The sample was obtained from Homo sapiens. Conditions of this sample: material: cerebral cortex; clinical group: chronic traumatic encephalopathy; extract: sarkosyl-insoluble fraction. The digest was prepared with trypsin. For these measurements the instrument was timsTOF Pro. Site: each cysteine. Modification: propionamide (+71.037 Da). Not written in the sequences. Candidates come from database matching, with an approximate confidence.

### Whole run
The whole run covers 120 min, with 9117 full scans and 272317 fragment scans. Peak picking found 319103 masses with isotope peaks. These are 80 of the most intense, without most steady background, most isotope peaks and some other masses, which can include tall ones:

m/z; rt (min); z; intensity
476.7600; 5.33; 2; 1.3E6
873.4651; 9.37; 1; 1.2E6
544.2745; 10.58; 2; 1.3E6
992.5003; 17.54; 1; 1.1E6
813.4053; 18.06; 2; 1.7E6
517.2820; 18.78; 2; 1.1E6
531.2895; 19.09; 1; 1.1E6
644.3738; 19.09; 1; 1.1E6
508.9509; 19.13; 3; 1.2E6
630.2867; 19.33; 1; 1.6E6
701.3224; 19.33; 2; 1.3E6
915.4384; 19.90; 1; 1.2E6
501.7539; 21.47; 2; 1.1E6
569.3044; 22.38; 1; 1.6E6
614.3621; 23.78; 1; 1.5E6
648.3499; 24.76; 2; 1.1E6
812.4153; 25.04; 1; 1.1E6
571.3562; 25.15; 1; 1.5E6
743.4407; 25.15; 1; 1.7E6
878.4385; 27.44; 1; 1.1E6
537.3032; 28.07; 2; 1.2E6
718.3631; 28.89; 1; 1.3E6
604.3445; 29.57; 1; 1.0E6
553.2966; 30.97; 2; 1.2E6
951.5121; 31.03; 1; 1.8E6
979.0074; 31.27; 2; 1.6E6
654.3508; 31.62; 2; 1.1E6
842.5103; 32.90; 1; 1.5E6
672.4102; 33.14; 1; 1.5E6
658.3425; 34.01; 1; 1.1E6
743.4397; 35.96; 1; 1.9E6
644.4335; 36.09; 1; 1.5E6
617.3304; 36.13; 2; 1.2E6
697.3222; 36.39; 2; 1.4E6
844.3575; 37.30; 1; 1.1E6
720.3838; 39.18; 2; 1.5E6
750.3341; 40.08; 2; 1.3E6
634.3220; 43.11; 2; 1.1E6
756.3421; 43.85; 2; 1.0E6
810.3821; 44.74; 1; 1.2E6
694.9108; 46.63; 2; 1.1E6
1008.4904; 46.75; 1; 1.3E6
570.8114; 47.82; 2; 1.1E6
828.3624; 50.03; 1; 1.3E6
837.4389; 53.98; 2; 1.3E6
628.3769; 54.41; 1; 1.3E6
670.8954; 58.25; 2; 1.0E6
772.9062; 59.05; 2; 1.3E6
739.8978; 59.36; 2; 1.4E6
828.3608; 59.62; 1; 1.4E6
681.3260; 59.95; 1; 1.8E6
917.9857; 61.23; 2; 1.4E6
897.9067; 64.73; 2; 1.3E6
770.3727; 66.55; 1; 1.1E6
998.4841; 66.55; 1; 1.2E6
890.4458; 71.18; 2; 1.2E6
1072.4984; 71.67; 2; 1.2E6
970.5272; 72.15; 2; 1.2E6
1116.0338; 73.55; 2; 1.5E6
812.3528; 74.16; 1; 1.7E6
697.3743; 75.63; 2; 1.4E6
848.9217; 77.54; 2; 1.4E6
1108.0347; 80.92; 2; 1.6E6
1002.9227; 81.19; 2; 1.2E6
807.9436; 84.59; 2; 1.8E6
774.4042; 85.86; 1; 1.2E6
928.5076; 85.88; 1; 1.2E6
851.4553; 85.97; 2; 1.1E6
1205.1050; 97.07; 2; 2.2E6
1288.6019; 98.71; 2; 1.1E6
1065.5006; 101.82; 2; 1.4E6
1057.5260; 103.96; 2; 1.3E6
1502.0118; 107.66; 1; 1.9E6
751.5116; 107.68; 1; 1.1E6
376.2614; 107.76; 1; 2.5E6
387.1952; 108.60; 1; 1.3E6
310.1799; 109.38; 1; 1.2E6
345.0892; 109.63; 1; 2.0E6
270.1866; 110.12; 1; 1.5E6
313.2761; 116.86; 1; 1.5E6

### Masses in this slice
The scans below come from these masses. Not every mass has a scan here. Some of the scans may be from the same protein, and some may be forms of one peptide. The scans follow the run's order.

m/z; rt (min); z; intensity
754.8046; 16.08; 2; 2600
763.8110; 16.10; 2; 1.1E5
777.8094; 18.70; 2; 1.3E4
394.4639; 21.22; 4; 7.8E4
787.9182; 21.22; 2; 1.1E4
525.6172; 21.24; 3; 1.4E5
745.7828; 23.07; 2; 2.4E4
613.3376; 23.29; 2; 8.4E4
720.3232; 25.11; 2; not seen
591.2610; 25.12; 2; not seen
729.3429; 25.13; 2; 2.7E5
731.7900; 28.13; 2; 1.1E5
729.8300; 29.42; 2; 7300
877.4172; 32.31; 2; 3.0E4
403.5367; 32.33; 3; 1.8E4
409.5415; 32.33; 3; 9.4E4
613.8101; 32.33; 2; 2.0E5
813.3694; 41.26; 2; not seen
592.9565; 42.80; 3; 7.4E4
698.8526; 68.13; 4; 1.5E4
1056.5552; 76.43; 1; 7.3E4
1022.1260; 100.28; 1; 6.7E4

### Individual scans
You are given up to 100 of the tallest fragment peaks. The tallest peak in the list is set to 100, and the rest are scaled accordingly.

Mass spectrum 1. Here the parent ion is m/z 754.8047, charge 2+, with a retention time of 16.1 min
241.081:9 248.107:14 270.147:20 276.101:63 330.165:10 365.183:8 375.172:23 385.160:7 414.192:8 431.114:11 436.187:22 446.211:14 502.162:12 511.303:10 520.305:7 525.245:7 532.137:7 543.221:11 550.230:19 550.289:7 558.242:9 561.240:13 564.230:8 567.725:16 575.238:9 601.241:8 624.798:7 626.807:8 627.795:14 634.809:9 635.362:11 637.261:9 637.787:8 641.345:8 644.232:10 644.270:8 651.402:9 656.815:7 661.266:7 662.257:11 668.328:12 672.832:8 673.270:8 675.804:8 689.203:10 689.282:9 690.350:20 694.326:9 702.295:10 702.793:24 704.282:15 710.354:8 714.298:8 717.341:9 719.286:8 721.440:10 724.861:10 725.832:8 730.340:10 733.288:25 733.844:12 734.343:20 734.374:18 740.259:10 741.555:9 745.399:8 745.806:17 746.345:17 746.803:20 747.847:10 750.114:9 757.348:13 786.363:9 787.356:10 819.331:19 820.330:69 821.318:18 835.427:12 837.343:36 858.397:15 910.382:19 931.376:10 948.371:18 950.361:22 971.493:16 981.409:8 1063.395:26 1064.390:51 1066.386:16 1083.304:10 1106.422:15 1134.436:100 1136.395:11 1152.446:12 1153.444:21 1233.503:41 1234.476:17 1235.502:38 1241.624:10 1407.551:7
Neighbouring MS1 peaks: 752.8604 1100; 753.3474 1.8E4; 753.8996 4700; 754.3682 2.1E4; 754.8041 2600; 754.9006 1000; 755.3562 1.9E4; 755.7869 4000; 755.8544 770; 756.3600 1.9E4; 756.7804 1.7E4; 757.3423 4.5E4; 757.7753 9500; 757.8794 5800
Candidate sequences:
* TCVADE[Dehydrated]SAENCDK [0.55]
* TCVADESAE[Dehydrated]NCDK [0.25]
* TCVADES[Dehydrated]AENCDK [0.10]
The site of the modification is ambiguous.
Source protein: Albumin (ALB, P02768)
Peak labels for the leading candidate: {"436.19": "y3", "550.23": "y4", "837.34": "y7", "948.37": "y8", "1063.40": "y9", "1134.44": "y10", "567.73": "y10^2", "1233.50": "y11", "1407.55": "y12", "704.28": "y12^2", "276.10": "b2", "375.17": "b3", "446.21": "b4", "561.24": "b5", "661.27": "y5-H2O", "662.26": "y5-NH3", "733.29": "y6-NH3", "819.33": "y7-H2O", "820.33": "y7-NH3", "543.22": "b5-H2O", "248.11": "a2", "745.81": "precursor-H2O^2"}

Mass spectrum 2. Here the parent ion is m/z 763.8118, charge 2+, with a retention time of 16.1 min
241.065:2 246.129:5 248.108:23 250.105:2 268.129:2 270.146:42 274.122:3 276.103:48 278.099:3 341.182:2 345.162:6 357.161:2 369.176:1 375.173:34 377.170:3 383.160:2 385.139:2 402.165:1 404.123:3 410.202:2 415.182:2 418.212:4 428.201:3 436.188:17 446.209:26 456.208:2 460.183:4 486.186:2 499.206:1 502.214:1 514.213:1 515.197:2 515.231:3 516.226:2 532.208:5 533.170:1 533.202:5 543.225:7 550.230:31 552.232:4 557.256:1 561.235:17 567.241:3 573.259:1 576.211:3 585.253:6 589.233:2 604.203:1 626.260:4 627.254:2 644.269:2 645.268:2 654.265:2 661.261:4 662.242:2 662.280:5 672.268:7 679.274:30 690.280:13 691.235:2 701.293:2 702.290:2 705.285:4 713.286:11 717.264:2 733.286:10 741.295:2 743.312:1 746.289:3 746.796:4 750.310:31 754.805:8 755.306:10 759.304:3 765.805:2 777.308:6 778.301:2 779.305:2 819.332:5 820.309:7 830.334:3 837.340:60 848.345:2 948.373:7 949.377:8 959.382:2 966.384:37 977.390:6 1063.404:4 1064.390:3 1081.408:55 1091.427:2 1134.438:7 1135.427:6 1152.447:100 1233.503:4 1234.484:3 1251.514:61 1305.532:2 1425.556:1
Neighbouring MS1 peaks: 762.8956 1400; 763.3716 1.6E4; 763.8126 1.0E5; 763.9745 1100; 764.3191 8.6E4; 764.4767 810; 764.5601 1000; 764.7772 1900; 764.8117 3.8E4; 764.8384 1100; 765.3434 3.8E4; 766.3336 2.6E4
Candidate sequences:
* TCVADESAENCDK [0.99]
Source protein: Albumin (ALB, P02768)
Peak labels: {"436.19": "y3", "550.23": "y4", "679.27": "y5", "750.31": "y6", "837.34": "y7", "966.38": "y8", "1081.41": "y9", "1152.45": "y10", "1251.51": "y11", "626.26": "y11^2", "1425.56": "y12", "713.29": "y12^2", "276.10": "b2", "375.17": "b3", "446.21": "b4", "561.24": "b5", "690.28": "b6", "777.31": "b7", "848.35": "b8", "977.39": "b9", "1091.43": "b10", "533.20": "y4-NH3", "661.26": "y5-H2O", "662.24": "y5-NH3", "733.29": "y6-NH3", "819.33": "y7-H2O", "820.31": "y7-NH3", "948.37": "y8-H2O", "1063.40": "y9-H2O", "1064.39": "y9-NH3", "532.21": "y9-H2O^2", "1134.44": "y10-H2O", "1135.43": "y10-NH3", "1233.50": "y11-H2O", "1234.48": "y11-NH3", "357.16": "b3-H2O", "428.20": "b4-H2O", "543.23": "b5-H2O", "672.27": "b6-H2O", "759.30": "b7-H2O", "830.33": "b8-H2O", "959.38": "b9-H2O", "248.11": "a2", "418.21": "a4", "662.28": "a6", "754.81": "precursor-H2O^2", "755.31": "precursor-NH3^2", "246.13": "internal CV-CO", "274.12": "internal CV", "345.16": "internal CVA", "402.17": "internal SAEN", "404.12": "internal NCD", "415.18": "internal VADE", "460.18": "internal CVAD", "533.17": "internal ENCD"}

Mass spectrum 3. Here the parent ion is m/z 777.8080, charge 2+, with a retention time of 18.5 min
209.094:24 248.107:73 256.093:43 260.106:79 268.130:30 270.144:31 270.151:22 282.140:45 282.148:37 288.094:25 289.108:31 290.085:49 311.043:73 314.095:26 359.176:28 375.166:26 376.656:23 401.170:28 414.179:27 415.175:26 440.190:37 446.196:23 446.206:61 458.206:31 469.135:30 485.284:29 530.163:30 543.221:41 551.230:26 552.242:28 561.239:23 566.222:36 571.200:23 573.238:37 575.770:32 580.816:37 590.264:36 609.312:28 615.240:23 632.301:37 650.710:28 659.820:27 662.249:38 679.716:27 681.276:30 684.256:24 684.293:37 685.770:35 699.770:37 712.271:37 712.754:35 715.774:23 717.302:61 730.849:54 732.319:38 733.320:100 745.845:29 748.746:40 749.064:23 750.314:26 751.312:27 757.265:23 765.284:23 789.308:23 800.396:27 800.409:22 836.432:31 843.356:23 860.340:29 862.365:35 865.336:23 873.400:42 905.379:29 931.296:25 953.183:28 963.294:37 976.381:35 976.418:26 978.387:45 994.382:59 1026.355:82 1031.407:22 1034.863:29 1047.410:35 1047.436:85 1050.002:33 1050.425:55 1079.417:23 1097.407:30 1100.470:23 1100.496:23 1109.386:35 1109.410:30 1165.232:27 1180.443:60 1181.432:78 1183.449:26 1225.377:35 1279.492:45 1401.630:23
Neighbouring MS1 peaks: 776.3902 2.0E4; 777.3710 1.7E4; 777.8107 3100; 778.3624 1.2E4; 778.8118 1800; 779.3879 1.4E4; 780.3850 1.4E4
Relative to scan 2, this peptide measures about 27.99 Da heavier. Shared peaks include that scan's b3, b4, b5 and y6. Moved by the same mass: that scan's y7 to 865.34, y8 to 994.38, y9 to 1109.41, y10 to 1180.44, y11 to 1279.49.
Candidate sequences:
* TCVADES[Formyl]AENCDK [0.90]
Source protein: Albumin (ALB, P02768)
Peak labels: {"750.31": "y6", "865.34": "y7", "994.38": "y8", "1109.41": "y9", "1180.44": "y10", "1279.49": "y11", "375.17": "b3", "446.21": "b4", "561.24": "b5", "662.25": "y5-NH3", "976.38": "y8-H2O", "543.22": "b5-H2O", "248.11": "a2"}

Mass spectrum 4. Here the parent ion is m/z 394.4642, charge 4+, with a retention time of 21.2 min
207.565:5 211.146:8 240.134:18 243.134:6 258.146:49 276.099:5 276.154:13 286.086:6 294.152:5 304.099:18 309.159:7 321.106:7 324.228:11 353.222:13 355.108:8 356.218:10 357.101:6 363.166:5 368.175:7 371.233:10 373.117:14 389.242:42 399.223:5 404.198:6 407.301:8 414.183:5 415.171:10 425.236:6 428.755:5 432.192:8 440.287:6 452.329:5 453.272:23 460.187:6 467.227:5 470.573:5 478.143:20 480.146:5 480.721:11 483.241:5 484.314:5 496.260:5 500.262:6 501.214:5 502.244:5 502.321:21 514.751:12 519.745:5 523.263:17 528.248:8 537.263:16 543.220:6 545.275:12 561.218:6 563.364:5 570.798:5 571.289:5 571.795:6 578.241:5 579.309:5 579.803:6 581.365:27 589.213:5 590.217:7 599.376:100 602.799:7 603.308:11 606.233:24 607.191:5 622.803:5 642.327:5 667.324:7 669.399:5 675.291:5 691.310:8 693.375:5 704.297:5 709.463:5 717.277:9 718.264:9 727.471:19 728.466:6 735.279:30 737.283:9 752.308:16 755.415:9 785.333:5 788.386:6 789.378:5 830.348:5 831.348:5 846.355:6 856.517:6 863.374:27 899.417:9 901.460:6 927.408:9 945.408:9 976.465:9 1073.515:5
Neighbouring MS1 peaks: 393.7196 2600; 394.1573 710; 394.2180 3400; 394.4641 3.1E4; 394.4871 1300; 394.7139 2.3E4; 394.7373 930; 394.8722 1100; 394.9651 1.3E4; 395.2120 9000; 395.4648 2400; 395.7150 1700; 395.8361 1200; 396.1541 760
Candidate sequences:
* LKECCEKPLLEK [0.99]
Source protein: Albumin (ALB, P02768)
Peak labels: {"276.15": "y2", "389.24": "y3", "502.32": "y4", "599.38": "y5", "727.47": "y6", "856.52": "y7", "428.76": "y7^2", "602.80": "y9^2", "667.32": "y10^2", "371.23": "b3", "545.28": "b4", "976.47": "b7", "1073.52": "b8", "537.26": "b8^2", "258.15": "y2-H2O", "484.31": "y4-H2O", "581.37": "y5-H2O", "709.46": "y6-H2O", "353.22": "b3-H2O", "528.25": "b4-NH3", "830.35": "b6-H2O", "831.35": "b6-NH3", "324.23": "internal PLL", "356.22": "internal LLE", "414.18": "internal KEC-H2O", "432.19": "internal KEC", "453.27": "internal PLLE", "478.14": "internal ECC", "606.23": "internal KECC"}

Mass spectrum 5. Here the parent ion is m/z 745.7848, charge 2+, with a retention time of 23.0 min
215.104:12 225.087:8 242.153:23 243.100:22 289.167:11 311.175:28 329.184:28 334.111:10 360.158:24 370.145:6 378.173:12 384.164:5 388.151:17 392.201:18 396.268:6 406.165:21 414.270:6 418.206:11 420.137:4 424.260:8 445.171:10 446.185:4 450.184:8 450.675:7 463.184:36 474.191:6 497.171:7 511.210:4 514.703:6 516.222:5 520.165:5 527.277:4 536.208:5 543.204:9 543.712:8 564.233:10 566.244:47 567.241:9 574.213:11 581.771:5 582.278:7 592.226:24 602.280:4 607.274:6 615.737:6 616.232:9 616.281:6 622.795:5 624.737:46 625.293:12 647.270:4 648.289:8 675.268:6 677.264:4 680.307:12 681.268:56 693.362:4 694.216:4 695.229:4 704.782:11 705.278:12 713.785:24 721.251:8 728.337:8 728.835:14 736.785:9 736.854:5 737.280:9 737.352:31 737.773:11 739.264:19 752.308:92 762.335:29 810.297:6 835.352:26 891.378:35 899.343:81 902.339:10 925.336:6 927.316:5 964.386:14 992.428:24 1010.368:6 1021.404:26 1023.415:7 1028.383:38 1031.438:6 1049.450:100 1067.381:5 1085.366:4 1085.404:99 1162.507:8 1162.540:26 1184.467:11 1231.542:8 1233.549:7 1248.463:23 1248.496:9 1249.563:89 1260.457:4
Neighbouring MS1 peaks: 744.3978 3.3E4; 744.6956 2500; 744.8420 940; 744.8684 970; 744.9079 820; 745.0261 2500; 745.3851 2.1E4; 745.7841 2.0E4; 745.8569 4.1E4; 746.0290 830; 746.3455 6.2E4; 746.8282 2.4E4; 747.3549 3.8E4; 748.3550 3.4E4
Candidate sequences: unidentified

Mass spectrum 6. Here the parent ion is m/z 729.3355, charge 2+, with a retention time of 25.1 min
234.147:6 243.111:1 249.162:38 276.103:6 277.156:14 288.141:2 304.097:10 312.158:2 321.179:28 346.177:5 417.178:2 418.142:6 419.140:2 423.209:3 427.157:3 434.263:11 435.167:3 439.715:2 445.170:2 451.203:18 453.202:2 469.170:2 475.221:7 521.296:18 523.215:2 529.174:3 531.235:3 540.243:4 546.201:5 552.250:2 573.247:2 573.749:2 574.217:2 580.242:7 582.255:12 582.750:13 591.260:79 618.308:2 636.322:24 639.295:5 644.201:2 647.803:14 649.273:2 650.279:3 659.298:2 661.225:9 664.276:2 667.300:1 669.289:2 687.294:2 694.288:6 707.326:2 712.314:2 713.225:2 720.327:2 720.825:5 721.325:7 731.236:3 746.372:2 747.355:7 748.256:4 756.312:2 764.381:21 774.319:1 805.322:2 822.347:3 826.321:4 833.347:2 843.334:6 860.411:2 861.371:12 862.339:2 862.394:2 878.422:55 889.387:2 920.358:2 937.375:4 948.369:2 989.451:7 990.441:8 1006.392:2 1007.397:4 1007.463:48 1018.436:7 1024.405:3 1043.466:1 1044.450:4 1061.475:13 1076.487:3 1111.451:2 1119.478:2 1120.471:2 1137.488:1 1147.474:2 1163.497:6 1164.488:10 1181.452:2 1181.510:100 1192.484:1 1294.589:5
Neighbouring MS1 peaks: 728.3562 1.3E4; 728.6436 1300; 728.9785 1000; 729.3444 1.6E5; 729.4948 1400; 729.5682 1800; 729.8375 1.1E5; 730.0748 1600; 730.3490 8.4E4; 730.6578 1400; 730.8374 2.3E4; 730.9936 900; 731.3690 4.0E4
Candidate sequences:
* YICENQDSISSK [0.99]
Source protein: Albumin (ALB, P02768)
Peak labels: {"234.15": "y2", "321.18": "y3", "434.26": "y4", "521.30": "y5", "636.32": "y6", "764.38": "y7", "878.42": "y8", "439.72": "y8^2", "1007.46": "y9", "1181.51": "y10", "591.26": "y10^2", "1294.59": "y11", "647.80": "y11^2", "277.16": "b2", "451.20": "b3", "580.24": "b4", "694.29": "b5", "822.35": "b6", "937.38": "b7", "1024.41": "b8", "1137.49": "b9", "618.31": "y6-H2O", "746.37": "y7-H2O", "747.36": "y7-NH3", "860.41": "y8-H2O", "989.45": "y9-H2O", "990.44": "y9-NH3", "1163.50": "y10-H2O", "1164.49": "y10-NH3", "582.26": "y10-H2O^2", "582.75": "y10-NH3^2", "639.30": "y11-NH3^2", "805.32": "b6-NH3", "1006.39": "b8-H2O", "1119.48": "b9-H2O", "1120.47": "b9-NH3", "249.16": "a2", "423.21": "a3", "552.25": "a4", "720.33": "precursor-H2O^2", "720.83": "precursor-NH3^2", "243.11": "internal NQ", "276.10": "internal CE-CO", "288.14": "internal IC", "304.10": "internal CE", "417.18": "internal ICE", "418.14": "internal CEN", "445.17": "internal NQDS", "546.20": "internal CENQ", "721.33": "precursor-NH3^2 M+1"}

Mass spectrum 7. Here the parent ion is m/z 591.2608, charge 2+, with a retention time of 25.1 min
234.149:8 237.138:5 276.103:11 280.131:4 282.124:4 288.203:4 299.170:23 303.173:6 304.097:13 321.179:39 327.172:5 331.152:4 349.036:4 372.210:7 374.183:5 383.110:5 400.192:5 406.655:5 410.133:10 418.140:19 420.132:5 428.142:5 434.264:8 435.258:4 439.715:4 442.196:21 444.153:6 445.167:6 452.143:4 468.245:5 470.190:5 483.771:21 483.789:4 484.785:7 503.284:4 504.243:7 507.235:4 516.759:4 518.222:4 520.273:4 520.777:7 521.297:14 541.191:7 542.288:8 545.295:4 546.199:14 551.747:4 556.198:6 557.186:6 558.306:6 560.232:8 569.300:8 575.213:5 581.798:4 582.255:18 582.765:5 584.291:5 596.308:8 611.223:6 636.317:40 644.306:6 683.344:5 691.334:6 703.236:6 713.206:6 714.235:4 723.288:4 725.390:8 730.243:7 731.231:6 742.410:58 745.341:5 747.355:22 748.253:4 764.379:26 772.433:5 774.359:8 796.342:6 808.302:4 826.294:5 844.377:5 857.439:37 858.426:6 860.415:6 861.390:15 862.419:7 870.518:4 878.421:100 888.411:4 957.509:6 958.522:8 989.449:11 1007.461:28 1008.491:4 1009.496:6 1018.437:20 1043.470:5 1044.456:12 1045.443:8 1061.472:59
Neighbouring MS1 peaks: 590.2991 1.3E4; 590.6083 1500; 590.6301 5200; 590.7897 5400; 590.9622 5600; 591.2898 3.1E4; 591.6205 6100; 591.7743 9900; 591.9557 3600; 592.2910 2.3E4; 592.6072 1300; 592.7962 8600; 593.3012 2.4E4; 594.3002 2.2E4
Relative to scan 6, the neutral mass is about 276.15 Da lighter. Recurring here: scan 6's y3, y4, y5, y6, y7, y8, y8^2 and y9. Shifted by that mass: scan 6's b4 to 304.10 (b2 here), b5 to 418.14 (b3 here), b6 to 546.20 (b4 here), b8 to 748.25 (b6 here).
Candidate sequences:
* CENQDSISSK [0.99]
Source protein: Albumin (ALB, P02768)
Peak labels: {"234.15": "y2", "321.18": "y3", "434.26": "y4", "521.30": "y5", "636.32": "y6", "764.38": "y7", "878.42": "y8", "439.72": "y8^2", "1007.46": "y9", "504.24": "y9^2", "304.10": "b2", "418.14": "b3", "546.20": "b4", "748.25": "b6", "503.28": "y5-H2O", "747.36": "y7-NH3", "374.18": "y7-NH3^2", "860.42": "y8-H2O", "861.39": "y8-NH3", "989.45": "y9-H2O", "730.24": "b6-H2O", "731.23": "b6-NH3", "276.10": "a2", "582.26": "precursor-H2O^2", "445.17": "internal NQDS"}

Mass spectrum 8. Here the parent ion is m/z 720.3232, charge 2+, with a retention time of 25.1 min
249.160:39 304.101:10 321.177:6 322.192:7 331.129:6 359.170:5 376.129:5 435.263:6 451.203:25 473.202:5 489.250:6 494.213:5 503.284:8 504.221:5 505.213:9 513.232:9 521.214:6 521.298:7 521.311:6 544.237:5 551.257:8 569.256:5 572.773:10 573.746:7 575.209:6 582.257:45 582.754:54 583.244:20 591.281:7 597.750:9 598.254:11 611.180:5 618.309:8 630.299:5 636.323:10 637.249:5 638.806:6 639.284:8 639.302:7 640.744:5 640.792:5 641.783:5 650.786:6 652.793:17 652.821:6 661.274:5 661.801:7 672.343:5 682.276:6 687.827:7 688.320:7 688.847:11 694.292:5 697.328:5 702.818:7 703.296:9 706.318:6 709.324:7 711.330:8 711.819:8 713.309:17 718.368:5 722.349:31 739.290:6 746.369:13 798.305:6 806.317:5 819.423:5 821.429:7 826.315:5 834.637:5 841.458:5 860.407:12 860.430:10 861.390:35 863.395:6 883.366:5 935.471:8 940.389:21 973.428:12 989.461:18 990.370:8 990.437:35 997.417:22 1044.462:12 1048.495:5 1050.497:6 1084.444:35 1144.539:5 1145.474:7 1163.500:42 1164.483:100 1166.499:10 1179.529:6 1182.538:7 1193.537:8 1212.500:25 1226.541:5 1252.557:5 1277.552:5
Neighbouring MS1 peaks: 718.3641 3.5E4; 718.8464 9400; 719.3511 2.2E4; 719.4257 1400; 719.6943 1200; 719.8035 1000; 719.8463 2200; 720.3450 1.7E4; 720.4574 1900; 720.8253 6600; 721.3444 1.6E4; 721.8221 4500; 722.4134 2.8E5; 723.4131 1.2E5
Candidate sequences: no confident match

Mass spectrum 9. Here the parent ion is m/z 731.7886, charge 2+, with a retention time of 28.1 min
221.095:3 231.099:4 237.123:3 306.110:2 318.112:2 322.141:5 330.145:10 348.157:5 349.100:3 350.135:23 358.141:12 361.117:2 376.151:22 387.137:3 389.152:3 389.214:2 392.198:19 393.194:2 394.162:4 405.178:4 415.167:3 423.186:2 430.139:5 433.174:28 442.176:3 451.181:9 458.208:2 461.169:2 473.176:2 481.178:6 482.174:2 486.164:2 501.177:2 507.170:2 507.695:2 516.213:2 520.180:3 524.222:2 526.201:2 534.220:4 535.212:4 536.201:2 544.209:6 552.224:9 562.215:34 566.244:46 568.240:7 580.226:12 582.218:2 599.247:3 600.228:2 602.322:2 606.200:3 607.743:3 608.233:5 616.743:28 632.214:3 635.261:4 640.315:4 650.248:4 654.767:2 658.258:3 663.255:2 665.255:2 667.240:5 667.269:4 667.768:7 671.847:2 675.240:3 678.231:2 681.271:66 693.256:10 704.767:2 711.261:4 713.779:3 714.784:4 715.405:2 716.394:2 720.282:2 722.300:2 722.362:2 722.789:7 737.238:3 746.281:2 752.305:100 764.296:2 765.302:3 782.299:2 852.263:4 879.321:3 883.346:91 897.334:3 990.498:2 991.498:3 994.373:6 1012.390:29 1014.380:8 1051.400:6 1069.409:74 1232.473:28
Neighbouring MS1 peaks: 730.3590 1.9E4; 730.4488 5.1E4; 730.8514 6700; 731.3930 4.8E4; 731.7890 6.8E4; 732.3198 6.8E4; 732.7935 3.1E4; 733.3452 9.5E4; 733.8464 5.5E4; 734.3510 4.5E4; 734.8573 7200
Candidate sequences:
* ETYGEMADCCAK [0.99]
Source protein: Albumin (ALB, P02768)
Peak labels: {"392.20": "y3", "566.24": "y4", "681.27": "y5", "752.31": "y6", "883.35": "y7", "442.18": "y7^2", "1012.39": "y8", "1069.41": "y9", "535.21": "y9^2", "1232.47": "y10", "616.74": "y10^2", "667.27": "y11^2", "231.10": "b2", "394.16": "b3", "451.18": "b4", "580.23": "b5", "711.26": "b6", "782.30": "b7", "897.33": "b8", "663.26": "y5-H2O", "994.37": "y8-H2O", "1051.40": "y9-H2O", "526.20": "y9-H2O^2", "607.74": "y10-H2O^2", "608.23": "y10-NH3^2", "658.26": "y11-H2O^2", "376.15": "b3-H2O", "433.17": "b4-H2O", "562.22": "b5-H2O", "693.26": "b6-H2O", "764.30": "b7-H2O", "879.32": "b8-H2O", "423.19": "a4", "722.79": "precursor-H2O^2", "318.11": "internal GEM", "322.14": "internal TYG", "349.10": "internal CC", "350.14": "internal YGE", "361.12": "internal ADC", "389.15": "internal GEMA", "481.18": "internal YGEM"}

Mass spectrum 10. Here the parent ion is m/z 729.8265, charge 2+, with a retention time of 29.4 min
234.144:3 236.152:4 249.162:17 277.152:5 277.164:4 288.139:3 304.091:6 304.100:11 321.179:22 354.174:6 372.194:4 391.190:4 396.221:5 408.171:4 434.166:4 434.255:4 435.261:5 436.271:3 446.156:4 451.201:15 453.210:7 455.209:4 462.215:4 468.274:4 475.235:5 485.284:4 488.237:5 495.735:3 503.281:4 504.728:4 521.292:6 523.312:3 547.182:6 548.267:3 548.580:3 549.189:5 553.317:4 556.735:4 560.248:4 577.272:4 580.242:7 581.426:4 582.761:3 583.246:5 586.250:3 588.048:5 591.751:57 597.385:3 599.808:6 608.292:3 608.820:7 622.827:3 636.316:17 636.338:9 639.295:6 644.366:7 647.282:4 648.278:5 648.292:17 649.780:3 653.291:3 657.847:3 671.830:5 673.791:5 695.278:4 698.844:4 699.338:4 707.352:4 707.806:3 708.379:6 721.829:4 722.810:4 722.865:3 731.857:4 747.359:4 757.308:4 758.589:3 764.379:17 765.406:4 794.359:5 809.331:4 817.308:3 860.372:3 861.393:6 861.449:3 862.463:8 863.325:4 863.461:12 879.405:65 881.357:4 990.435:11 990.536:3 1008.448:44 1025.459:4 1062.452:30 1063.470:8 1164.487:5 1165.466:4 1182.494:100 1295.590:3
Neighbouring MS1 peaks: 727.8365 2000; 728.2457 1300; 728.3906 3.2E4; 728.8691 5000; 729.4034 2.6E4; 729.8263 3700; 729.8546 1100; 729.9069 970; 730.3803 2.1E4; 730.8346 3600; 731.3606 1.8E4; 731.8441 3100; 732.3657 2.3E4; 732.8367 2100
Compared with scan 6, this peptide measures about 0.98 Da heavier. Recurring here: scan 6's b2, b3, b4, y2, y3, y5, y6 and y7. Shifted by that mass, divided by the ion's charge: that scan's y8 to 879.41, y9 to 1008.45, y10 to 1182.49, y10^2 to 591.75, y11^2 to 648.29.
Candidate sequences:
* YICEN[Deamidated]QDSISSK [0.99]
Source protein: Albumin (ALB, P02768)
Peak labels: {"234.14": "y2", "321.18": "y3", "521.29": "y5", "636.32": "y6", "764.38": "y7", "879.41": "y8", "1008.45": "y9", "504.73": "y9^2", "1182.49": "y10", "591.75": "y10^2", "648.29": "y11^2", "277.15": "b2", "451.20": "b3", "580.24": "b4", "503.28": "y5-H2O", "747.36": "y7-NH3", "861.39": "y8-H2O", "990.44": "y9-H2O", "1164.49": "y10-H2O", "1165.47": "y10-NH3", "249.16": "a2", "288.14": "internal IC", "547.18": "internal CEN[Deamidated]Q"}

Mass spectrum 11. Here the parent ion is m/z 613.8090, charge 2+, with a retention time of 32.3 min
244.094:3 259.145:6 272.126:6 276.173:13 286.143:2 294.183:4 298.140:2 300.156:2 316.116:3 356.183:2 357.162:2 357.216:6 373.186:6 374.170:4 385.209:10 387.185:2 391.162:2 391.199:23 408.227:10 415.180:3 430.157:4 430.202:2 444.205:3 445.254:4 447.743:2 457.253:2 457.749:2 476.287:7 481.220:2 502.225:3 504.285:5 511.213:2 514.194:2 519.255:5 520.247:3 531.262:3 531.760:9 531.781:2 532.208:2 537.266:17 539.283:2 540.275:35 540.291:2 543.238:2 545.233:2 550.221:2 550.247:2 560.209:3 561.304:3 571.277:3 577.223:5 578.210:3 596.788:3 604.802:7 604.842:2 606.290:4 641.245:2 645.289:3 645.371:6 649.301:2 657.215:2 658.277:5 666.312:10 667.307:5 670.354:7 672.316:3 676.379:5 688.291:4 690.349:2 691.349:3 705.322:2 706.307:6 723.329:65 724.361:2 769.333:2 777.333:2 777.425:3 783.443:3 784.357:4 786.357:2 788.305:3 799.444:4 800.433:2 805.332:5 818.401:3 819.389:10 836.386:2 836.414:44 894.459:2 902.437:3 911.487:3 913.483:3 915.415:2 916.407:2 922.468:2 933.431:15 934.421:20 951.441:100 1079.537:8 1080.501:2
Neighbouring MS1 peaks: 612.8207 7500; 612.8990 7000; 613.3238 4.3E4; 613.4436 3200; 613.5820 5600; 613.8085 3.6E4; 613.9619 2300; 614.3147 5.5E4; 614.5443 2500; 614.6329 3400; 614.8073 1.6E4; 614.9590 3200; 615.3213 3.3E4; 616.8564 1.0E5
Candidate sequences:
* FKDLGEENFK [0.99]
Source protein: Albumin (ALB, P02768)
Peak labels: {"294.18": "y2", "408.23": "y3", "537.27": "y4", "666.31": "y5", "723.33": "y6", "836.41": "y7", "951.44": "y8", "1079.54": "y9", "540.28": "y9^2", "276.17": "b2", "391.20": "b3", "504.29": "b4", "561.30": "b5", "690.35": "b6", "819.39": "b7", "933.43": "b8", "1080.50": "b9", "519.26": "y4-H2O", "520.25": "y4-NH3", "705.32": "y6-H2O", "706.31": "y6-NH3", "818.40": "y7-H2O", "934.42": "y8-NH3", "531.26": "y9-H2O^2", "531.76": "y9-NH3^2", "259.15": "b2-NH3", "373.19": "b3-H2O", "374.17": "b3-NH3", "915.42": "b8-H2O", "916.41": "b8-NH3", "476.29": "a4", "604.80": "precursor-H2O^2", "244.09": "internal EN", "286.14": "internal DLG", "300.16": "internal LGE", "316.12": "internal GEE", "357.22": "internal KDL", "391.16": "internal ENF", "415.18": "internal DLGE", "430.16": "internal GEEN"}

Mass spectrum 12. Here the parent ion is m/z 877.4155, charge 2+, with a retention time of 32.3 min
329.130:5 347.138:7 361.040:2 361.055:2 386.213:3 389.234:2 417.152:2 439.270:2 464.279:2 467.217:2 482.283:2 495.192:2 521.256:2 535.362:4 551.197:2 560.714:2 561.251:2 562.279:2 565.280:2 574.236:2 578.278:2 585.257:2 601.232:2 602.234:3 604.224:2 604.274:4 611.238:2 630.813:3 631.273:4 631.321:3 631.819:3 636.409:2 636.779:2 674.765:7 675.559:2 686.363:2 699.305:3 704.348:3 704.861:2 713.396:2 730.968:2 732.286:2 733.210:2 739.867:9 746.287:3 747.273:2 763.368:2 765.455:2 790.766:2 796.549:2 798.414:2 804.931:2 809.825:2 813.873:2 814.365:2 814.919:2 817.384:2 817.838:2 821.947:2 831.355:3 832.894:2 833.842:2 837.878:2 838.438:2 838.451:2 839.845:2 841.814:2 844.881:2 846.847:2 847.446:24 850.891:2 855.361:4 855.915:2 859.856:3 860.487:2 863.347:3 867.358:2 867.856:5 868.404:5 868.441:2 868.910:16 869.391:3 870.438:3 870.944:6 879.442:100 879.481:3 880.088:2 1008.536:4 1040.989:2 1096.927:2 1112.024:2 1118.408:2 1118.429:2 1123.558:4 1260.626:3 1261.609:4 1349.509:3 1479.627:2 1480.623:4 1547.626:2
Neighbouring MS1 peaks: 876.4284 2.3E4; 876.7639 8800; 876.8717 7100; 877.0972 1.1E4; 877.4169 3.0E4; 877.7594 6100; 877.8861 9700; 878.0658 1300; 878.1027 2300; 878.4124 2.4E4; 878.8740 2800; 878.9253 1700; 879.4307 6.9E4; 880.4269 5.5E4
Candidate sequences:
* CTAFHDNEETFLKK [0.99]
Source protein: Albumin (ALB, P02768)
Peak labels: {"535.36": "y4", "636.41": "y5", "765.46": "y6", "1008.54": "y8", "1123.56": "y9", "562.28": "y9^2", "1260.63": "y10", "630.81": "y10^2", "704.35": "y11^2", "739.87": "y12^2", "347.14": "b3", "631.27": "b5", "746.29": "b6", "495.19": "b8^2", "1118.43": "b9", "1479.63": "b12", "329.13": "b3-H2O", "551.20": "b9-NH3^2", "601.23": "b10-H2O^2", "1349.51": "b11-NH3", "674.77": "b11-H2O^2", "868.40": "precursor-H2O^2", "868.91": "precursor-NH3^2", "631.32": "y10^2 M+1", "631.82": "y10^2 M+2"}

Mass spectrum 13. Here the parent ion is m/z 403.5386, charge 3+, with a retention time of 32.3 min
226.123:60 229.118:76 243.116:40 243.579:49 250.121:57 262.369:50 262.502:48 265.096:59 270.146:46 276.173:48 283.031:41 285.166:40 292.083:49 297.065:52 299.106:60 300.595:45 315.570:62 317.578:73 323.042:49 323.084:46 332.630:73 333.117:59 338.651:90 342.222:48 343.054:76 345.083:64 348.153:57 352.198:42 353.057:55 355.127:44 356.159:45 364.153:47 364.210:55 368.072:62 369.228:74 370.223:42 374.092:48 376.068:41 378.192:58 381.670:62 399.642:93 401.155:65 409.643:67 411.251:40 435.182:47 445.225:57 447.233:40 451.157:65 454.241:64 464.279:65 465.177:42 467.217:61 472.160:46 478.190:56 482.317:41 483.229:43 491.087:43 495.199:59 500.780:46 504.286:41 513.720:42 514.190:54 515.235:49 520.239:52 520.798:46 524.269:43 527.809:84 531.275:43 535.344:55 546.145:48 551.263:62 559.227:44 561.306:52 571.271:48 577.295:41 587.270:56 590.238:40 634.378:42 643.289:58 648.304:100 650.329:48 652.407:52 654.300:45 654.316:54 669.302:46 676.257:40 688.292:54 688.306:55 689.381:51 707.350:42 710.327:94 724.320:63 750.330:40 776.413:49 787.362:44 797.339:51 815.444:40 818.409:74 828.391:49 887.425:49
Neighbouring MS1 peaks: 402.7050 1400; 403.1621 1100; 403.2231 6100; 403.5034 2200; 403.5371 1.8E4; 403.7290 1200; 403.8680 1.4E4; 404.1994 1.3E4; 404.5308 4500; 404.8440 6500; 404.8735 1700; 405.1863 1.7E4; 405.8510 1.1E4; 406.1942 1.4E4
Candidate sequences: no reliable match

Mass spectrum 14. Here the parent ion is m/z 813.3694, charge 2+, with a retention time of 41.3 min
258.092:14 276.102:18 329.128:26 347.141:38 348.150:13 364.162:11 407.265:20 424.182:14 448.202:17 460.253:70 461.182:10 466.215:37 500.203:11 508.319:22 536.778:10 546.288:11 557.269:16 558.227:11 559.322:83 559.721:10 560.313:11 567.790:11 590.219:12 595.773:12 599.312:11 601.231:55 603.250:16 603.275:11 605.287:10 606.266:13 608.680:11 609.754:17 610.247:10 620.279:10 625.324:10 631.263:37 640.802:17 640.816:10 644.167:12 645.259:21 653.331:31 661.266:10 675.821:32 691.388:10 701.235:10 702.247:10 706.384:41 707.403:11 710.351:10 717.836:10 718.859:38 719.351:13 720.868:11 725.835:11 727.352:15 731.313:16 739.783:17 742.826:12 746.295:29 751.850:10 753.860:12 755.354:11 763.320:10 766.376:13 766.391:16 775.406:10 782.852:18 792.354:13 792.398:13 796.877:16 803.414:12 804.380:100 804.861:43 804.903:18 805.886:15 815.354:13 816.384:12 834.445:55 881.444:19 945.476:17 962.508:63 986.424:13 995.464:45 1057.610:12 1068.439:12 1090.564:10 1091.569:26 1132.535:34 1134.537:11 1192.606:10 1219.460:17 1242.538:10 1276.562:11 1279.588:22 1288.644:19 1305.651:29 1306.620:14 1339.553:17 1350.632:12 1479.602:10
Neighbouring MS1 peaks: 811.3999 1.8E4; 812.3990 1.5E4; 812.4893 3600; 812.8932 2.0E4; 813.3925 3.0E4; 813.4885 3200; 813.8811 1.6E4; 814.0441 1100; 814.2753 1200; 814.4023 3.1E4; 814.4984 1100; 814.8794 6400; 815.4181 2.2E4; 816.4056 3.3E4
Relative to scan 12, the neutral mass is about 128.09 Da lighter. Shared peaks include that scan's b3, b5, b6 and b12. Moved by the same mass, divided by the ion's charge: scan 12's y4 to 407.27 (y3 here), y5 to 508.32 (y4 here), y9 to 995.46 (y8 here), y10 to 1132.54 (y9 here), y12^2 to 675.82 (y11^2 here).
Candidate sequences:
* CTAFHDNEETFLK [0.99]
Source protein: Albumin (ALB, P02768)
Peak labels: {"407.27": "y3", "508.32": "y4", "766.39": "y6", "995.46": "y8", "1132.54": "y9", "1279.59": "y10", "1350.63": "y11", "675.82": "y11^2", "276.10": "b2", "347.14": "b3", "631.26": "b5", "746.30": "b6", "559.72": "b9^2", "1219.46": "b10", "610.25": "b10^2", "1479.60": "b12", "717.84": "y12-NH3^2", "258.09": "b2-H2O", "329.13": "b3-H2O", "601.23": "b10-H2O^2", "731.31": "b12-H2O^2", "603.28": "a5", "804.86": "precursor-NH3^2"}

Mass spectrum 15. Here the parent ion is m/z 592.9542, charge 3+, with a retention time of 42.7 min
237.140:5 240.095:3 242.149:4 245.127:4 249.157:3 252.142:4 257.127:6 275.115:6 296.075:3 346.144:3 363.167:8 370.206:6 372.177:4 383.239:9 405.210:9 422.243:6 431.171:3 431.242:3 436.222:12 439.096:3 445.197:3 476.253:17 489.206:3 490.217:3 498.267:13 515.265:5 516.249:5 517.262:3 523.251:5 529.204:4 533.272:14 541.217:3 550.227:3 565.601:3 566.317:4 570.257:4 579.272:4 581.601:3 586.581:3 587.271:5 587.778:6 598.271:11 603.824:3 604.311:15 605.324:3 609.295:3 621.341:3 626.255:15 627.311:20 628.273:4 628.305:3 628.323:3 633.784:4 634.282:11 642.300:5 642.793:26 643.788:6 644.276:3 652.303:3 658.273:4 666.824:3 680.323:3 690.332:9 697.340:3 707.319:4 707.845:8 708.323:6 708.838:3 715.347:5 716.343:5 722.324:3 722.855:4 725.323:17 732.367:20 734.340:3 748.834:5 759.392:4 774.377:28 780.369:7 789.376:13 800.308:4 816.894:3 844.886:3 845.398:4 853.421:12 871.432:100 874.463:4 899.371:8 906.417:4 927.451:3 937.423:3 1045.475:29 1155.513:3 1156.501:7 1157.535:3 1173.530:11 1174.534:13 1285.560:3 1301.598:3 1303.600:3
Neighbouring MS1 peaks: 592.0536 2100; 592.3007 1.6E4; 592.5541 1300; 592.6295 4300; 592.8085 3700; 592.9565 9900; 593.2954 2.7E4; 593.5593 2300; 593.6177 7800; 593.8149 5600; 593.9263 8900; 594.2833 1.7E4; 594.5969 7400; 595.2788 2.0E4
Candidate sequences:
* AQYLQQCPFEDHVK [0.99]
Source protein: Albumin (ALB, P02768)
Peak labels: {"383.24": "y3", "498.27": "y4", "627.31": "y5", "774.38": "y6", "871.43": "y7", "436.22": "y7^2", "1045.48": "y8", "523.25": "y8^2", "1173.53": "y9", "587.27": "y9^2", "1301.60": "y10", "707.85": "y11^2", "789.38": "y12^2", "363.17": "b3", "476.25": "b4", "604.31": "b5", "732.37": "b6", "906.42": "b7", "609.30": "y5-H2O", "853.42": "y7-H2O", "1155.51": "y9-H2O", "1156.50": "y9-NH3", "642.30": "y10-H2O^2", "642.79": "y10-NH3^2", "780.37": "y12-H2O^2", "844.89": "y13-NH3^2", "346.14": "b3-NH3", "715.35": "b6-NH3", "242.15": "internal LQ", "245.13": "internal PF", "257.13": "internal QQ", "370.21": "internal LQQ", "431.17": "internal QQC", "529.20": "internal FEDH", "533.27": "internal QYLQ", "626.26": "internal PFEDH", "725.32": "internal PFEDHV", "1174.53": "y9 M+1"}

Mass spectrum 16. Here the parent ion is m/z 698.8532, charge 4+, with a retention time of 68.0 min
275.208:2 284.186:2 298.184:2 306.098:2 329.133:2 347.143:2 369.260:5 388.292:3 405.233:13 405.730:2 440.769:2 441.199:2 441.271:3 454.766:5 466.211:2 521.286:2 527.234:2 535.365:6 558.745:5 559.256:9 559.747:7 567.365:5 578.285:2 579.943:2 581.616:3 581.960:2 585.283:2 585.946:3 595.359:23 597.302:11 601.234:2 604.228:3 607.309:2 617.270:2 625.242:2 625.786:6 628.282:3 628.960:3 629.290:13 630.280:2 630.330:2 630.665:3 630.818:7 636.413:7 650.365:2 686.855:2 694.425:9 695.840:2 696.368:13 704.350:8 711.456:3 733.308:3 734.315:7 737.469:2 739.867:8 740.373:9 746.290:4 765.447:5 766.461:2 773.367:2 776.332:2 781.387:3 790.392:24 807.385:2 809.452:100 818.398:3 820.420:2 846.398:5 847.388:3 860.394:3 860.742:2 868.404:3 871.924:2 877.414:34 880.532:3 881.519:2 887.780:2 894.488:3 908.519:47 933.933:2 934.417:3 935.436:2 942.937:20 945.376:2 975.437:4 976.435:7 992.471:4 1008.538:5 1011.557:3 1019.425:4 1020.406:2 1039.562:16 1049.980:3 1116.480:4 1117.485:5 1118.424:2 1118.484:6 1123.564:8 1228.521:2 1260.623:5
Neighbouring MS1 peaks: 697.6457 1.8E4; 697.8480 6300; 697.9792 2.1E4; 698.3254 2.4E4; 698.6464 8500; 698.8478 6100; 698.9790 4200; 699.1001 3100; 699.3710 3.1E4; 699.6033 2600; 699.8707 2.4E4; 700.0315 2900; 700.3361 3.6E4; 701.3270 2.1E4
Relative to scan 12, this peptide measures about 1038.57 Da heavier. Shared peaks include scan 12's y5, y6, y8, y9, y10, y10^2, y11^2 and y12^2.
Candidate sequences:
* LVRPEVDVMCTAFHDNEETFLKK [0.99]
Source protein: Albumin (ALB, P02768)
Peak labels: {"275.21": "y2", "388.29": "y3", "535.37": "y4", "636.41": "y5", "765.45": "y6", "894.49": "y7", "1008.54": "y8", "1123.56": "y9", "1260.62": "y10", "630.82": "y10^2", "704.35": "y11^2", "739.87": "y12^2", "790.39": "y13^2", "877.41": "y14^2", "585.28": "y14^3", "942.94": "y15^2", "628.96": "y15^3", "992.47": "y16^2", "1049.98": "y17^2", "860.74": "y21^3", "369.26": "b3", "595.36": "b5", "298.18": "b5^2", "694.43": "b6", "809.45": "b7", "405.23": "b7^2", "908.52": "b8", "454.77": "b8^2", "1039.56": "b9", "607.31": "b10^2", "695.84": "y11-NH3^2", "781.39": "y13-H2O^2", "868.40": "y14-H2O^2", "933.93": "y15-H2O^2", "934.42": "y15-NH3^2", "567.37": "a5", "880.53": "a8", "441.20": "internal PEVD", "740.37": "y12^2 M+1"}

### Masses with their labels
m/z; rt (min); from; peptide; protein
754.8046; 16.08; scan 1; TCVADE[Dehydrated]SAENCDK (site uncertain); ALB
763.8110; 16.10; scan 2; TCVADESAENCDK; ALB
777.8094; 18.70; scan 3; TCVADES[Formyl]AENCDK; ALB
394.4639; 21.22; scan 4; LKECCEKPLLEK; ALB
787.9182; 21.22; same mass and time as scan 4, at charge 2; LKECCEKPLLEK; ALB
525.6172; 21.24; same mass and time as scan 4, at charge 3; LKECCEKPLLEK; ALB
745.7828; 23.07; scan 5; unlabelled; -
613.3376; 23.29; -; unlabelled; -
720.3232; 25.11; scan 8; unlabelled; -
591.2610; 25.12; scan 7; CENQDSISSK; ALB
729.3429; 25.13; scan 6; YICENQDSISSK; ALB
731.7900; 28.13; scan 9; ETYGEMADCCAK; ALB
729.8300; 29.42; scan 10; YICEN[Deamidated]QDSISSK; ALB
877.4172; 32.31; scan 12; CTAFHDNEETFLKK; ALB
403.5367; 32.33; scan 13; unlabelled; -
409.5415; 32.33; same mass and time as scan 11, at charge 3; FKDLGEENFK; ALB
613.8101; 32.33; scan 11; FKDLGEENFK; ALB
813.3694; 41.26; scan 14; CTAFHDNEETFLK; ALB
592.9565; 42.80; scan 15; AQYLQQCPFEDHVK; ALB
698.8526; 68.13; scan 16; LVRPEVDVMCTAFHDNEETFLKK; ALB
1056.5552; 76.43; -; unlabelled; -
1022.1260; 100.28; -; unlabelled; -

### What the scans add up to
- Scans 1, 2, 3, 4, 6, 7, 9, 10, 11, 12, 14, 15 and 16: 10 peptides of Albumin (ALB, P02768). These scans cover residues 35-44, 52-65, 76-88, 106-117, 139-161 and 287-310 of its 609 residues.